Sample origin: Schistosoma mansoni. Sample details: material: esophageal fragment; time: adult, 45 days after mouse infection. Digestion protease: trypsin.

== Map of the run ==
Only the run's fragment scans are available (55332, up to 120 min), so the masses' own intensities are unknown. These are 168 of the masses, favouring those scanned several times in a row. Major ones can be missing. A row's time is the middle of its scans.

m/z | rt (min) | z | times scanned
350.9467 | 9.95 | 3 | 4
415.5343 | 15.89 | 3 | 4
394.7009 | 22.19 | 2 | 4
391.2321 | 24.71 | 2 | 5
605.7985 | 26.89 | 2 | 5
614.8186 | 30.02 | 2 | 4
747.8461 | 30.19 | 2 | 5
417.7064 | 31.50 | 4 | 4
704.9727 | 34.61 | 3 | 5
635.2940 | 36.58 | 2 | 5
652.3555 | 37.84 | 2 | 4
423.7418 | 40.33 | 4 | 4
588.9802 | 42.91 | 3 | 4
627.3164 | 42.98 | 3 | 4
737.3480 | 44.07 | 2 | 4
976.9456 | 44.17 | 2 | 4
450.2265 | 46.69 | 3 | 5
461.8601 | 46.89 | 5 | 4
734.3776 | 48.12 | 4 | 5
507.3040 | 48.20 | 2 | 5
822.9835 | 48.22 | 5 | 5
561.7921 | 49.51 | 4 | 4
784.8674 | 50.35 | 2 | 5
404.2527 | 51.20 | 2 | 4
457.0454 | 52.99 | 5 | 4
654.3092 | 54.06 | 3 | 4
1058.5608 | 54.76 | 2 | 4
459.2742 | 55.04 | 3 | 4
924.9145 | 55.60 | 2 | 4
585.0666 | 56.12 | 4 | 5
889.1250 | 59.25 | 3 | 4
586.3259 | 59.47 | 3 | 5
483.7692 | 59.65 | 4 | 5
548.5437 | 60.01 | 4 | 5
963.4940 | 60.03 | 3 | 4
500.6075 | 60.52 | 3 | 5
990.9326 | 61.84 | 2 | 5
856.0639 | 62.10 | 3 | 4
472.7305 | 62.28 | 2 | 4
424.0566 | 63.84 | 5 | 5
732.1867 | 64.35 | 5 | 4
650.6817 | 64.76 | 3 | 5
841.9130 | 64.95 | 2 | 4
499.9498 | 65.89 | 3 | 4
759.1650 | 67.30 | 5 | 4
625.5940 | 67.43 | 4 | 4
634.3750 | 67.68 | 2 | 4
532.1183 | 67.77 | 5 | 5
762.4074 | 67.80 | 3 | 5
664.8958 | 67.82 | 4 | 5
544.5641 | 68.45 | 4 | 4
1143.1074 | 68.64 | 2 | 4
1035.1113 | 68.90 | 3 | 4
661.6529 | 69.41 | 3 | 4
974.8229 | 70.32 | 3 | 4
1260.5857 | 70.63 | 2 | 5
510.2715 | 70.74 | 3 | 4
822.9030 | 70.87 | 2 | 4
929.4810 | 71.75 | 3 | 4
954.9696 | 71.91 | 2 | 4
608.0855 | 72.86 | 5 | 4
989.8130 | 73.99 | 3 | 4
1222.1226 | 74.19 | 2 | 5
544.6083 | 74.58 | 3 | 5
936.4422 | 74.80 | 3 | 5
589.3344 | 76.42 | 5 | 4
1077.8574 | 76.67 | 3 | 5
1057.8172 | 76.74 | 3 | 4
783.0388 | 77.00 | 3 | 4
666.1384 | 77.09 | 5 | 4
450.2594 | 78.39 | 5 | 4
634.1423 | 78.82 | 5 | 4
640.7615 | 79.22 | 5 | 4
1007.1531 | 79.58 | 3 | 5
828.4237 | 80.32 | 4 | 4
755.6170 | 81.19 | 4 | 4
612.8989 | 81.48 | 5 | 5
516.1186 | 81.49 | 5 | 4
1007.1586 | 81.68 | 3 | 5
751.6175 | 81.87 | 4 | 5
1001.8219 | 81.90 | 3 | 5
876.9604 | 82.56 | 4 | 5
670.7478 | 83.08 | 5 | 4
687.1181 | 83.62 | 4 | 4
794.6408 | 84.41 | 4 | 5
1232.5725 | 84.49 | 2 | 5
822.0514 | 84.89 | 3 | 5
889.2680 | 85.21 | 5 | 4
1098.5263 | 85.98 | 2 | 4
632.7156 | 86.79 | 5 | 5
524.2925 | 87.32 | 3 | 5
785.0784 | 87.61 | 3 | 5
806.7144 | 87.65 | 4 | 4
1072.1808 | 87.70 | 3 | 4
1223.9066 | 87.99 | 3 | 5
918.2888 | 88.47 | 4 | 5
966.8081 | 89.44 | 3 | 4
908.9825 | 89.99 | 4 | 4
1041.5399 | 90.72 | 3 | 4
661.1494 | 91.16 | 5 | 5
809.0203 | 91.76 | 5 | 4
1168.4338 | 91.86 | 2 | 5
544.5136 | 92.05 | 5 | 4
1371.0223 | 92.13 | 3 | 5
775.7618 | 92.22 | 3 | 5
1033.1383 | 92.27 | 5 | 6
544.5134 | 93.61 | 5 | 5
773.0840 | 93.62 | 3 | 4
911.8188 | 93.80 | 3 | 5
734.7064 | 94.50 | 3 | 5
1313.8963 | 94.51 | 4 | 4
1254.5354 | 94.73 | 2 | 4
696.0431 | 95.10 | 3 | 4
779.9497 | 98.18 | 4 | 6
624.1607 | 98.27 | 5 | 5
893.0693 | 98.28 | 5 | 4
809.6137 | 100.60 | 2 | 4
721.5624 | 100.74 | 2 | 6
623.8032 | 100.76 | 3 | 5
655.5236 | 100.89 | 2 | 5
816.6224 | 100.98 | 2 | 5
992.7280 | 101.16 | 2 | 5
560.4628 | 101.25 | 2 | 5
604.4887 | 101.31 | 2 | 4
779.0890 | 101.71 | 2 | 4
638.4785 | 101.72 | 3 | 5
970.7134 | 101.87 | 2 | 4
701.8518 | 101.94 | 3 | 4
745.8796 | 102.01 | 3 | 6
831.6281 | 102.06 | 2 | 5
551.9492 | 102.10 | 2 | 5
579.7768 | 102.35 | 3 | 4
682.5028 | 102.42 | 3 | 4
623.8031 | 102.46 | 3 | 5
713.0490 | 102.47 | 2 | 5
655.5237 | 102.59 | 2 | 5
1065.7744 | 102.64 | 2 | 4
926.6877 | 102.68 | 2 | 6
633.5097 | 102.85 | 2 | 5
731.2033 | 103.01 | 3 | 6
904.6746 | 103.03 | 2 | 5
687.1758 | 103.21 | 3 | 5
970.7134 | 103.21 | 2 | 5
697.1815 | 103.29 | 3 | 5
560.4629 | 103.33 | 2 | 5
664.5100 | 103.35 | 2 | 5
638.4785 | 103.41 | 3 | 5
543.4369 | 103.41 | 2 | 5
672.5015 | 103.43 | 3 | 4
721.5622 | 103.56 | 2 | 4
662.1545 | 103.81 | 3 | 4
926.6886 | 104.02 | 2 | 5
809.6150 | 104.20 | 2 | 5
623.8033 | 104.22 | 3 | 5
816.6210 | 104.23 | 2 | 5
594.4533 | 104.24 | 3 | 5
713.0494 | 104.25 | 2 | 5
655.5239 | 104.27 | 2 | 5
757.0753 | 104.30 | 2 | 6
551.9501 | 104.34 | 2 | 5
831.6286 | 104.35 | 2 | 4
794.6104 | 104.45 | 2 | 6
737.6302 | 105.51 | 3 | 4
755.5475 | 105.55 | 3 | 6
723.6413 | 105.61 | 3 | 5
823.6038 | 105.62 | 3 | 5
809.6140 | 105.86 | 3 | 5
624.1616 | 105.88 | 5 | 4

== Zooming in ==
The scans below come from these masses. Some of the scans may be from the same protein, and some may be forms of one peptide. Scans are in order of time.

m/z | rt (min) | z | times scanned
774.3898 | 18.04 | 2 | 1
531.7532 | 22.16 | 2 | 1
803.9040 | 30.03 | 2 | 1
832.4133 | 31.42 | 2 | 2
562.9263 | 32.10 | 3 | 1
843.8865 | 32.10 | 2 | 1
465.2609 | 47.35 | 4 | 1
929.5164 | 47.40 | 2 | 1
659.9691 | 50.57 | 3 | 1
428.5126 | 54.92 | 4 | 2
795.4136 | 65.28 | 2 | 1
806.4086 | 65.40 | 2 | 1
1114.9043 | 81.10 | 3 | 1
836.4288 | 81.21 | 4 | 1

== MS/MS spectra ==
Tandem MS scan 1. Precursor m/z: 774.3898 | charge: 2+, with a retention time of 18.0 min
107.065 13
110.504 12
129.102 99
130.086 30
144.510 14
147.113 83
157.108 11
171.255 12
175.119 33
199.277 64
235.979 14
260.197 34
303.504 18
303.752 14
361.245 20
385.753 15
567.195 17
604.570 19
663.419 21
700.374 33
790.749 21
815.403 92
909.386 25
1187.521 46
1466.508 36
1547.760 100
Best candidate: KSNRVDDNEETLK
Probability correct: 0.90
Peak identities:
129.102  y(1)-H2O
130.086  y(1)-NH3
147.113  y(1)
260.197  y(2)
361.245  y(3)
700.374  b(6)
815.403  b(7)
1187.521  b(10)
1547.760  precursor

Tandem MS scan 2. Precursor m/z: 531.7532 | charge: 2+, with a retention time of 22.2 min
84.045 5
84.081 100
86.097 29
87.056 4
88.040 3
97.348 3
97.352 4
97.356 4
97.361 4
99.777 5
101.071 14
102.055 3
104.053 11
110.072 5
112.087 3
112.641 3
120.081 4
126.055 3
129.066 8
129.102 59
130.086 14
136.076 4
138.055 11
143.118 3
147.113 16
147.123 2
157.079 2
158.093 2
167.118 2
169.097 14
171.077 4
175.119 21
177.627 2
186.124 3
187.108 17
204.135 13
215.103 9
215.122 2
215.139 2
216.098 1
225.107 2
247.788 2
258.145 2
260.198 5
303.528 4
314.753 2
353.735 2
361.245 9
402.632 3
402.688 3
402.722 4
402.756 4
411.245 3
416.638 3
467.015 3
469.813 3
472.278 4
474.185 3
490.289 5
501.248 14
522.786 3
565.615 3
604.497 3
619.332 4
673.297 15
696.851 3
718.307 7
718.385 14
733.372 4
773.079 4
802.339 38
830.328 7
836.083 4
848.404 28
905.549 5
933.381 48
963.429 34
Against scan 1, the neutral mass is about 485.27 Da lighter. The peaks in common include scan 1's y(1), y(2) and y(3). Shifted by that mass: that scan's b(6) to 215.103 (b(2) here).
Best candidate: VDDNEETLK
Probability correct: 0.99
Peak identities:
84.045  imm. E-H2O
84.081  imm. K-NH3
86.097  imm. L/I
87.056  imm. N
88.040  imm. D
102.055  imm. E
129.102  y(1)-H2O
130.086  y(1)-NH3
147.113  y(1)
187.108  a(2)
215.103  b(2)
260.198  y(2)
361.245  y(3)
472.278  y(4)-H2O
474.185  internal-NEET
490.289  y(4)
619.332  y(5)
733.372  y(6)
848.404  y(7)
963.429  y(8)
Likely also present: KMEGDYYR [z=2] - y(1) 175.119, y(3) 501.248, y(5) 673.297, y(6) 802.339, y(7) 933.381

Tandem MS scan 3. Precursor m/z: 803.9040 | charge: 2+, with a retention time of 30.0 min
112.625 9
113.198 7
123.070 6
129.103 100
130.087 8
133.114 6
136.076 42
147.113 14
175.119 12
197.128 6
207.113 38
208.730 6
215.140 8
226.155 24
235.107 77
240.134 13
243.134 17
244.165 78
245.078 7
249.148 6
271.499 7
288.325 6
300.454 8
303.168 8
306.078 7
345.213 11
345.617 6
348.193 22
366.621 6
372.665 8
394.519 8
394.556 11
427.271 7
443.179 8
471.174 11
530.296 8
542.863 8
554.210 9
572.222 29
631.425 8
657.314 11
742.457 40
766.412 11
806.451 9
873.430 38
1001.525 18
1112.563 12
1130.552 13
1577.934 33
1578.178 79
Best candidate: YALEEKDEVANTPK
Probability correct: 0.99
Peak identities:
129.103  y(1)-H2O
130.087  y(1)-NH3
136.076  imm. Y
147.113  y(1)
207.113  a(2)
226.155  y(2)-H2O
235.107  b(2)
244.165  y(2)
345.213  y(3)
348.193  b(3)
530.296  y(5)
873.430  y(8)
1001.525  y(9)
1112.563  y(10)-H2O

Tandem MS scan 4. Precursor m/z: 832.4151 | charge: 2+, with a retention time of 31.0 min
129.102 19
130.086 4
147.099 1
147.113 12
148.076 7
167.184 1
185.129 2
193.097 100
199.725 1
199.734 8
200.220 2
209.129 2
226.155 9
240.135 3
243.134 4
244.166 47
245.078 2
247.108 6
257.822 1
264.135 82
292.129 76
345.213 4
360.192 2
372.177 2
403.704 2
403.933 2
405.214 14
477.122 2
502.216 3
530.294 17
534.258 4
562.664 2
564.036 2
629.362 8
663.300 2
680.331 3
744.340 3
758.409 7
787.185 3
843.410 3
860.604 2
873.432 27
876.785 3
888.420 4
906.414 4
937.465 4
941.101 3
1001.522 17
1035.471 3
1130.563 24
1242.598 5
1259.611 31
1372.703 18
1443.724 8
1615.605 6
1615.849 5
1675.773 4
Against scan 3, this peptide measures about 57.02 Da heavier. Shared peaks include that scan's y(1), y(2), y(3), y(5), y(8) and y(9). Shifted by that mass: that scan's b(2) to 292.129, b(3) to 405.214.
Best candidate: [Carbamidomethyl]-YALEEKDEVANTPK
Probability correct: 0.90
Peak identities:
129.102  y(1)-H2O
130.086  y(1)-NH3
147.113  y(1)
185.129  internal-AL
193.097  a(1)
226.155  y(2)-H2O
243.134  internal-LE
244.166  y(2)
245.078  internal-DE
264.135  a(2)
292.129  b(2)
345.213  y(3)
372.177  internal-LEE
405.214  b(3)
502.216  internal-EEKD
530.294  y(5)
534.258  b(4)
629.362  y(6)
663.300  b(5)
758.409  y(7)
873.432  y(8)
888.420  b(7)-H2O
906.414  b(7)
1001.522  y(9)
1035.471  b(8)
1130.563  y(10)
1242.598  y(11)-NH3
1259.611  y(11)
1372.703  y(12)
1443.724  y(13)

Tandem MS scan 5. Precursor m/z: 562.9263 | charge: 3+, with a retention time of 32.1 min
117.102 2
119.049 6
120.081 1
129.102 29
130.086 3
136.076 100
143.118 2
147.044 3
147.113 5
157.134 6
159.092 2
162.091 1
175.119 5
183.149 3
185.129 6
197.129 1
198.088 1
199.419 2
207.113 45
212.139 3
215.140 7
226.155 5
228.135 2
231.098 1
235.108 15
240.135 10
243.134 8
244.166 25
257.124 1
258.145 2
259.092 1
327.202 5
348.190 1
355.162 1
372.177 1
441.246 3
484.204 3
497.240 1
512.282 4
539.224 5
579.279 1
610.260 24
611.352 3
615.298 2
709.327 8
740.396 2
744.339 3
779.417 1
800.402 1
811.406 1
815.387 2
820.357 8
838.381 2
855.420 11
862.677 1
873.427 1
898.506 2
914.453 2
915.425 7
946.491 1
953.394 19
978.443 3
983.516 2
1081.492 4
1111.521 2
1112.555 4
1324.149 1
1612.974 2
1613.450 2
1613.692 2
Against scan 3, the neutral mass is about 79.96 Da heavier. Recurring here: that scan's b(2), b(3), y(1) and y(2). Shifted by that mass: scan 3's y(5) to 610.260, y(8) to 953.394, y(9) to 1081.492.
Best candidate: YALEEKDEVANT[Phospho]PK
Probability correct: 0.98
Peak identities:
129.102  y(1)-H2O
130.086  y(1)-NH3
136.076  imm. Y
147.113  y(1)
157.134  internal-AL-CO
185.129  internal-AL
207.113  a(2)
215.140  internal-LE-CO
226.155  y(2)-H2O
231.098  internal-EE-CO
235.108  b(2)
240.135  internal-EK-H2O
243.134  internal-LE
244.166  y(2)
258.145  internal-EK
259.092  internal-EE
327.202  y(3)-H3PO4
348.190  b(3)
372.177  internal-LEE
441.246  y(4)-H3PO4
512.282  y(5)-H3PO4
539.224  y(4)
610.260  y(5)
611.352  y(6)-H3PO4
709.327  y(6)
740.396  y(7)-H3PO4
820.357  y(7)-H2O
855.420  y(8)-H3PO4
953.394  y(8)
978.443  b(8)
983.516  y(9)-H3PO4
1081.492  y(9)
1112.555  y(10)-H3PO4

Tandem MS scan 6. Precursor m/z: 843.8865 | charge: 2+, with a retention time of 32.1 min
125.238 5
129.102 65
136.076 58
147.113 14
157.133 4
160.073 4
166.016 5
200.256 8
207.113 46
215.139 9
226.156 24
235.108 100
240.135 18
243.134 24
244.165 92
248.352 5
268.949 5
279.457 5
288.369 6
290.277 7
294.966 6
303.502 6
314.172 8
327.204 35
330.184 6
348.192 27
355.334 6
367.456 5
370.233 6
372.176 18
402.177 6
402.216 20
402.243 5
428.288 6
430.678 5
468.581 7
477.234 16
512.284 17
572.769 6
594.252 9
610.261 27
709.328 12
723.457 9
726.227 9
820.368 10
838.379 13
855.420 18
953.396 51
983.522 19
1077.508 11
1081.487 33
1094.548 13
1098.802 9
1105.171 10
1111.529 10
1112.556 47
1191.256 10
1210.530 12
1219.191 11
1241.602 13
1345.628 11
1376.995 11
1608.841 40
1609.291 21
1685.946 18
Same neutral mass as scan 5, at another charge and at about the same time. Shared peaks include that scan's b(2), b(3), y(1), y(2), y(5), y(6), y(8) and y(9).
Best candidate: YALEEKDEVANT[Phospho]PK
Probability correct: 0.99
Peak identities:
129.102  y(1)-H2O
136.076  imm. Y
147.113  y(1)
207.113  a(2)
215.139  internal-LE-CO
226.156  y(2)-H2O
235.108  b(2)
243.134  internal-LE
244.165  y(2)
314.172  internal-ALE
327.204  y(3)-H3PO4
330.184  b(3)-H2O
348.192  b(3)
372.176  internal-LEE
477.234  b(4)
512.284  y(5)-H3PO4
610.261  y(5)
709.328  y(6)
855.420  y(8)-H3PO4
953.396  y(8)
983.522  y(9)-H3PO4
1077.508  b(9)
1081.487  y(9)
1112.556  y(10)-H3PO4
1210.530  y(10)
1241.602  y(11)-H3PO4
1345.628  b(12)-H3PO4

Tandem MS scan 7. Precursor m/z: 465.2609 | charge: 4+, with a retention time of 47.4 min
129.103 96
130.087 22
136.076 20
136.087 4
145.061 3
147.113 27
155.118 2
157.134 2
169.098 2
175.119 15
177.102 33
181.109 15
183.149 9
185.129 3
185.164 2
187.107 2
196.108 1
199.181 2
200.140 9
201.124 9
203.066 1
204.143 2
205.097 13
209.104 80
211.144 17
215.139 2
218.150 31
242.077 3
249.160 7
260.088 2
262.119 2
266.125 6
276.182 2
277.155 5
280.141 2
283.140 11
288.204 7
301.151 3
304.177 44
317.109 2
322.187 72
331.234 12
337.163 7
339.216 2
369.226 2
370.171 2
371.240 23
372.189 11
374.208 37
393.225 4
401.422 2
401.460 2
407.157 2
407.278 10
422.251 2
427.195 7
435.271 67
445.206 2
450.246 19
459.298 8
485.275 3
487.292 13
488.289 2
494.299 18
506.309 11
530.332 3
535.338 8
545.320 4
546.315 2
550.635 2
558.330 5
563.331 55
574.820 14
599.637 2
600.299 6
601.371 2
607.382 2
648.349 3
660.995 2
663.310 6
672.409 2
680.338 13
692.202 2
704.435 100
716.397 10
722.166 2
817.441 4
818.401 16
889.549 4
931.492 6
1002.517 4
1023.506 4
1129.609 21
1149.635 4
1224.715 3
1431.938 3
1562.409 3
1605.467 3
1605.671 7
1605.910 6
Best candidate: HAIIAGFGSDGKPLYIAK
Probability correct: 0.99
Peak identities:
129.103  y(1)-H2O
130.087  y(1)-NH3
136.076  imm. Y
145.061  internal-GS
147.113  y(1)
157.134  internal-AI-CO
177.102  internal-GF-CO
181.109  a(2)
183.149  internal-PL-CO
185.129  internal-AI
200.140  y(2)-H2O
201.124  y(2)-NH3
203.066  internal-SD
205.097  internal-GF
209.104  b(2)
211.144  internal-PL
218.150  y(2)
242.077  internal-GSD-H2O
249.160  internal-LY-CO
260.088  internal-GSD
262.119  internal-GFG
277.155  internal-LY
301.151  internal-DGK
304.177  b(3)-H2O
317.109  internal-GSDG
322.187  b(3)
331.234  y(3)
374.208  internal-PLY
407.157  internal-FGSD
407.278  a(4)
435.271  b(4)
487.292  internal-PLYI
494.299  y(4)
506.309  b(5)
535.338  a(6)
545.320  b(6)-H2O
558.330  internal-PLYIA
563.331  b(6)
574.820  y(11)++
607.382  y(5)
648.349  y(12)++
704.435  y(6)
889.549  y(8)

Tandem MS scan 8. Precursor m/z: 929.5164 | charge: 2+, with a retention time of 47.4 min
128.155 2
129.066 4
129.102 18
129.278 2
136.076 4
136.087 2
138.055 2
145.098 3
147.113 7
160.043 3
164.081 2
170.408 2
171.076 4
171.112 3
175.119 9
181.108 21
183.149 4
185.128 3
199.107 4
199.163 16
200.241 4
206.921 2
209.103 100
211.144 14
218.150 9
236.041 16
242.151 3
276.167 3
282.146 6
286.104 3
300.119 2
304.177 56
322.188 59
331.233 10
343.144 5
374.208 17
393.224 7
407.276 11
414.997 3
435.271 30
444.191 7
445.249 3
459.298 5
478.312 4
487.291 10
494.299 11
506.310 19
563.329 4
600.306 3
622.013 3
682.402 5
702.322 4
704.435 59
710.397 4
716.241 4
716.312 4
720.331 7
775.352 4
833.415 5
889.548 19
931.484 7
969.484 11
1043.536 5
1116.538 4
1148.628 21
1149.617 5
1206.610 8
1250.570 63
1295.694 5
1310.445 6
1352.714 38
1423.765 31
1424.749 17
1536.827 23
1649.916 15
The same neutral mass as scan 7, at another charge and at about the same time. Recurring here: scan 7's b(5), b(6), y(1), y(2), y(3), y(4), y(6) and y(8).
Best candidate: HAIIAGFGSDGKPLYIAK
Probability correct: 0.99
Peak identities:
129.066  internal-AG
129.102  y(1)-H2O
136.076  imm. Y
147.113  y(1)
181.108  a(2)
183.149  internal-PL-CO
185.128  internal-AI
209.103  b(2)
211.144  internal-PL
218.150  y(2)
242.151  internal-IAG
304.177  b(3)-H2O
322.188  b(3)
331.233  y(3)
374.208  internal-PLY
407.276  a(4)
435.271  b(4)
478.312  a(5)
487.291  internal-PLYI
494.299  y(4)
506.310  b(5)
563.329  b(6)
682.402  a(7)
704.435  y(6)
710.397  b(7)
889.548  y(8)
969.484  b(10)
1148.628  y(11)
1295.694  y(12)
1352.714  y(13)
1423.765  y(14)
1536.827  y(15)
1649.916  y(16)

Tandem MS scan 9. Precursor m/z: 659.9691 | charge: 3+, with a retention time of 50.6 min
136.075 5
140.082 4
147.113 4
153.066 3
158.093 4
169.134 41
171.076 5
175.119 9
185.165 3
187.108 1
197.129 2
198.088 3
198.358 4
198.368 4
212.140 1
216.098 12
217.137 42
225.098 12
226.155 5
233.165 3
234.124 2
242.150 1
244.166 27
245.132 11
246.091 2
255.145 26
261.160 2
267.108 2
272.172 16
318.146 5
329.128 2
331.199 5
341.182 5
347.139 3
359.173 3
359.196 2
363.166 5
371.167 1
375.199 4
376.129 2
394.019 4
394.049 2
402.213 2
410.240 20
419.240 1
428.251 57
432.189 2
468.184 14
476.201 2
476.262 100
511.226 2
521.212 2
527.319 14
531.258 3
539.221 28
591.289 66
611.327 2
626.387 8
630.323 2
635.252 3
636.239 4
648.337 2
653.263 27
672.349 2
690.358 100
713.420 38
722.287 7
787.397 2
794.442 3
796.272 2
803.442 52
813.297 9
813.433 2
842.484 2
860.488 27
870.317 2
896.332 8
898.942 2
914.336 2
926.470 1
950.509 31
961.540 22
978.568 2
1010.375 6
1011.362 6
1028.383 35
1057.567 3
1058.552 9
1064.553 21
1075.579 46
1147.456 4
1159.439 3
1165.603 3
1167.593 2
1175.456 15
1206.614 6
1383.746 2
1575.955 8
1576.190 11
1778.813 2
Best candidate: HSENANC[Carbamidomethyl]TNFLVDGFPR
Probability correct: 0.99
Peak identities:
158.093  y(1)-NH3
175.119  y(1)
198.088  internal-TN-H2O
216.098  internal-TN
225.098  b(2)
233.165  internal-FL-CO
255.145  y(2)-NH3
261.160  internal-FL
272.172  y(2)
363.166  internal-TNF
376.129  internal-NC[Carbamidomethyl]T
402.213  y(3)-NH3
419.240  y(3)
468.184  b(4)
476.262  y(4)
511.226  a(5)
521.212  b(5)-H2O
539.221  b(5)
591.289  y(5)
635.252  b(6)-H2O
636.239  b(6)-NH3
653.263  b(6)
672.349  y(6)-H2O
690.358  y(6)
796.272  b(7)-NH3
803.442  y(7)
813.297  b(7)
896.332  b(8)-H2O
914.336  b(8)
950.509  y(8)
1010.375  b(9)-H2O
1011.362  b(9)-NH3
1028.383  b(9)
1064.553  y(9)
1147.456  a(10)
1165.603  y(10)
1175.456  b(10)
Likely also present: IMNTFSVVPSPK [z=2] - y(1) 147.113, y(2) 244.166, b(2) 245.132, y(3) 331.199, b(3) 359.173, y(4) 428.251, y(5) 527.319, y(6) 626.387, y(7) 713.420, y(8) 860.488, y(9) 961.540, y(10) 1075.579, y(11) 1206.614

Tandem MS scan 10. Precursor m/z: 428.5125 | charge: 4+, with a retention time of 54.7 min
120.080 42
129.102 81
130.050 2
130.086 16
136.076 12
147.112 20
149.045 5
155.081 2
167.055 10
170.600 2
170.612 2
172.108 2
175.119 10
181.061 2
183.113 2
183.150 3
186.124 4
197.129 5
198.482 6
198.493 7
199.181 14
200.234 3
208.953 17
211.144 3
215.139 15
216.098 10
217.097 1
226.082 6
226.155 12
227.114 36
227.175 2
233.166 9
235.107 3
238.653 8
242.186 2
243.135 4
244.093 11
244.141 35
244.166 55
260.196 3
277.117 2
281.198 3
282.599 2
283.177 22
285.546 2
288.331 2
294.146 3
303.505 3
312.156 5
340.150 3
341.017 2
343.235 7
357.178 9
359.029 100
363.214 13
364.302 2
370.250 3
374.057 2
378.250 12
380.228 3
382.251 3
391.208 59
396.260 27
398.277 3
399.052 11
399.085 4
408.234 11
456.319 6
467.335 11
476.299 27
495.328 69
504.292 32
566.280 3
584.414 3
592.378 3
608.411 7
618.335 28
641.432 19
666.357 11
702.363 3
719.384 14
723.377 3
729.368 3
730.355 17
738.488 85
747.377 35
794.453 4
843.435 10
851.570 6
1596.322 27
Best candidate: SRFINEILPGKLVPK
Probability correct: 0.99
Peak identities:
120.080  imm. F
129.102  y(1)-H2O
130.086  y(1)-NH3
147.112  y(1)
155.081  internal-PG
183.150  internal-LP-CO
186.124  internal-GK
197.129  internal-VP
199.181  internal-IL-CO
211.144  internal-LP
215.139  internal-EI-CO
216.098  internal-NE-CO
226.082  internal-NE-H2O
226.155  y(2)-H2O
227.114  b(2)-NH3
227.175  internal-IL
242.186  internal-KL
243.135  internal-EI
244.093  internal-NE
244.141  b(2)
244.166  y(2)
283.177  internal-PGK
343.235  y(3)
357.178  internal-INE
363.214  a(3)
391.208  b(3)
396.260  internal-LPGK
398.277  internal-GKLV
456.319  y(4)
476.299  a(4)
495.328  internal-PGKLV
504.292  b(4)
584.414  y(5)
592.378  internal-PGKLVP
618.335  b(5)
641.432  y(6)
719.384  a(6)
729.368  b(6)-H2O
730.355  b(6)-NH3
738.488  y(7)
747.377  b(6)
843.435  b(7)-NH3
851.570  y(8)

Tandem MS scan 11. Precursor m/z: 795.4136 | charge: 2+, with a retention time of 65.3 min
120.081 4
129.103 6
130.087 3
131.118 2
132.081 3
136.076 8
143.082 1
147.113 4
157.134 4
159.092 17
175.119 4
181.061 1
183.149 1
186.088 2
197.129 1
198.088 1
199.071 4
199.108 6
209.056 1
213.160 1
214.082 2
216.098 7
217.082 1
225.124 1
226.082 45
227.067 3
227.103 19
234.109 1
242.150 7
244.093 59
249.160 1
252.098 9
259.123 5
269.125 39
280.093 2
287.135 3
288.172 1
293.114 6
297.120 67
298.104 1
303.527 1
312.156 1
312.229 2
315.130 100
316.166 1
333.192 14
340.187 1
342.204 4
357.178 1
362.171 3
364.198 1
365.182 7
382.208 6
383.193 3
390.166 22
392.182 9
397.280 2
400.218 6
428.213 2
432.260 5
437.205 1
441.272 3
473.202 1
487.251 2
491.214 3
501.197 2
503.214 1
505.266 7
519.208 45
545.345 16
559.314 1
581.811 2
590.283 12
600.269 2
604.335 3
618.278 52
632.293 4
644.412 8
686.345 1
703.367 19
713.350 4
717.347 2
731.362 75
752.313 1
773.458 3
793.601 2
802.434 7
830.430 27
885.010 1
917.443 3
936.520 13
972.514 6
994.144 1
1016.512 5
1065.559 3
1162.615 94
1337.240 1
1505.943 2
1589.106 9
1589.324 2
Best candidate: ENAIPEYEVLVWK
Probability correct: 0.99
Peak identities:
129.103  y(1)-H2O
130.087  y(1)-NH3
136.076  imm. Y
147.113  y(1)
159.092  imm. W
186.088  internal-NA
199.108  internal-PE-CO
213.160  internal-VL
216.098  a(2)
226.082  b(2)-H2O
227.067  b(2)-NH3
227.103  internal-PE
244.093  b(2)
287.135  a(3)
293.114  internal-EY
297.120  b(3)-H2O
298.104  b(3)-NH3
312.229  internal-VLV
315.130  b(3)
316.166  y(2)-NH3
333.192  y(2)
340.187  internal-IPE
342.204  internal-EVL
390.166  internal-PEY
392.182  internal-YEV
400.218  a(4)
428.213  b(4)
432.260  y(3)
441.272  internal-EVLV
505.266  internal-YEVL
519.208  internal-PEYE
545.345  y(4)
581.811  y(9)++
618.278  internal-PEYEV
644.412  y(5)
731.362  internal-PEYEVL
773.458  y(6)
936.520  y(7)
1065.559  y(8)
1162.615  y(9)

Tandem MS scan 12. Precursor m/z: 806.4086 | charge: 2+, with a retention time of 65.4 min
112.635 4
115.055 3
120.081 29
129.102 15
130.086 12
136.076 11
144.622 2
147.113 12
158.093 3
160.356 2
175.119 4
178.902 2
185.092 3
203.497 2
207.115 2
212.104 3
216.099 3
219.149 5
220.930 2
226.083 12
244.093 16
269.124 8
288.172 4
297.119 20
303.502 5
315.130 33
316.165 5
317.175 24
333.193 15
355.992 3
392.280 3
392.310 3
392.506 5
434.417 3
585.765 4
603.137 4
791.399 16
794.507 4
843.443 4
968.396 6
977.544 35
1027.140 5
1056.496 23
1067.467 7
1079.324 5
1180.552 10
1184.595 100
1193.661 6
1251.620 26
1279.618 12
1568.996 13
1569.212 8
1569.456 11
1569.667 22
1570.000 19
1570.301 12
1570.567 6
Relative to scan 11, this peptide measures about 21.99 Da heavier. Recurring here: scan 11's b(2), b(3), y(1) and y(2). Moved by the same mass: scan 11's y(9) to 1184.595.
Best candidate: ENAIPEYEVLVWK with a sodium ion in place of a proton (+21.982 Da); the site is not settled
Probability correct: 0.90
Peak identities:
129.102  y(1)-H2O
130.086  y(1)-NH3
136.076  imm. Y
147.113  y(1)
216.099  a(2)
226.083  b(2)-H2O
244.093  b(2)
297.119  b(3)-H2O
315.130  b(3)
316.165  y(2)-NH3
333.193  y(2)
968.396  b(8)
1067.467  b(9)
1180.552  b(10)
1184.595  y(9)
1251.620  a(11)
1279.618  b(11)

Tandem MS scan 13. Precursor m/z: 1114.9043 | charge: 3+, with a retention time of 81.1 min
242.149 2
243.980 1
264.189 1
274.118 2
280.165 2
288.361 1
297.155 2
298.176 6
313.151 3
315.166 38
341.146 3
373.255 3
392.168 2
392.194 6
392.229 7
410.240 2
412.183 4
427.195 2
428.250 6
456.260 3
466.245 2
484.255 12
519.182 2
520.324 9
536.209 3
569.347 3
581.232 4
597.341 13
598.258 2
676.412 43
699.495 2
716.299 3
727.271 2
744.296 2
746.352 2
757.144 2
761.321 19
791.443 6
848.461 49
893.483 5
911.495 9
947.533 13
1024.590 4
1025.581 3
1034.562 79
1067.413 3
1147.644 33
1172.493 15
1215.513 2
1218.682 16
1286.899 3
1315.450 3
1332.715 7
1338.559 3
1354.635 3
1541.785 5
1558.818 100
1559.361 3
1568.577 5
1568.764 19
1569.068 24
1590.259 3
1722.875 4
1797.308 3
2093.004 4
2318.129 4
Best candidate: SVQIPLSWIPQSNGNYPENAISVGDGVFVVR
Probability correct: 0.90
Peak identities:
242.149  internal-QI
274.118  internal-SW
280.165  internal-PLS-H2O
297.155  b(3)-H2O
298.176  internal-PLS
313.151  internal-PQS
315.166  b(3)
341.146  internal-PEN
373.255  y(3)
410.240  b(4)-H2O
412.183  internal-PENA
427.195  internal-PQSN
428.250  b(4)
484.255  internal-PLSW
520.324  y(4)
597.341  internal-PLSWI
598.258  internal-PQSNGN
676.412  y(6)
791.443  y(7)
848.461  y(8)
893.483  b(8)-H2O
911.495  b(8)
947.533  y(9)
1024.590  b(9)
1034.562  y(10)
1147.644  y(11)
1218.682  y(12)
1332.715  y(13)
1541.785  y(15)-NH3
1558.818  y(15)

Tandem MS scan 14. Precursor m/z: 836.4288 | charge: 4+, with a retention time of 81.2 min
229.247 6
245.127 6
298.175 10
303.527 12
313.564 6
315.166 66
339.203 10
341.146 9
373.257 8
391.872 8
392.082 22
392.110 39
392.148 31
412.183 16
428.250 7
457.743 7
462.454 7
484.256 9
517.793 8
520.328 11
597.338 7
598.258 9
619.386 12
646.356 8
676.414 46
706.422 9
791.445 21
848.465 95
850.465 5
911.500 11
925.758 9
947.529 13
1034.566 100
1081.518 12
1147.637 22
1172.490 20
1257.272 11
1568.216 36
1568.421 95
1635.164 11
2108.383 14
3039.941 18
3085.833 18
The same neutral mass as scan 13, in a different charge state and at about the same time. Shared peaks include that scan's y(3), y(4), y(6), y(7), y(8), y(9), y(10) and y(11).
Best candidate: SVQIPLSWIPQSNGNYPENAISVGDGVFVVR
Probability correct: 0.90
Peak identities:
298.175  internal-PLS
315.166  b(3)
339.203  internal-QIP
341.146  internal-PEN
373.257  y(3)
412.183  internal-PENA
428.250  b(4)
484.256  internal-PLSW
517.793  y(10)++
520.328  y(4)
597.338  internal-PLSWI
598.258  internal-PQSNGN
619.386  y(5)
676.414  y(6)
791.445  y(7)
848.465  y(8)
911.500  b(8)
947.529  y(9)
1034.566  y(10)
1147.637  y(11)

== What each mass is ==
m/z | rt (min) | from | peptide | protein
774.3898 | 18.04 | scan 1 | KSNRVDDNEETLK | UMP/CMP kinase (A0A5K4F8D5)
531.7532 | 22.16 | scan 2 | VDDNEETLK | UMP/CMP kinase (A0A5K4F8D5)
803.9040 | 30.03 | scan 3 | YALEEKDEVANTPK | Putative troponin I (G4VGQ7)
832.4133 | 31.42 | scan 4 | [Carbamidomethyl]-YALEEKDEVANTPK | Putative troponin I (G4VGQ7)
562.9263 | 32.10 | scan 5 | YALEEKDEVANT[Phospho]PK | Putative troponin I (G4VGQ7)
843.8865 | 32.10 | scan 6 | YALEEKDEVANT[Phospho]PK | Putative troponin I (G4VGQ7)
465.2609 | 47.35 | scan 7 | HAIIAGFGSDGKPLYIAK | DUF3421 domain-containing protein (G4LX94)
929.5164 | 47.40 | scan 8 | HAIIAGFGSDGKPLYIAK | DUF3421 domain-containing protein (G4LX94)
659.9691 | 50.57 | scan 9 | HSENANC[Carbamidomethyl]TNFLVDGFPR | UMP/CMP kinase (A0A5K4F8D5)
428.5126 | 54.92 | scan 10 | SRFINEILPGKLVPK | DUF3421 domain-containing protein (G4LX94)
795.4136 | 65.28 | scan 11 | ENAIPEYEVLVWK | DUF3421 domain-containing protein (G4LX94)
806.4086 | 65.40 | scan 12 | ENAIPEYEVLVWK and a sodium ion in place of a proton (+21.982 Da), position not fixed by the fragments | DUF3421 domain-containing protein (G4LX94)
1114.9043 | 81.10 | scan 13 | SVQIPLSWIPQSNGNYPENAISVGDGVFVVR | DUF3421 domain-containing protein (G4LX94)
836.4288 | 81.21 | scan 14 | SVQIPLSWIPQSNGNYPENAISVGDGVFVVR | DUF3421 domain-containing protein (G4LX94)

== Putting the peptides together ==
- Scans 1, 2 and 9: 3 peptides of UMP/CMP kinase (A0A5K4F8D5). These scans cover residues 79-95 and 134-146 of its 198 residues.
- Scans 7, 8, 10, 11, 12, 13 and 14: 4 peptides of DUF3421 domain-containing protein (G4LX94). These scans cover residues 7-52, 98-115 and 142-154 of its 156 residues.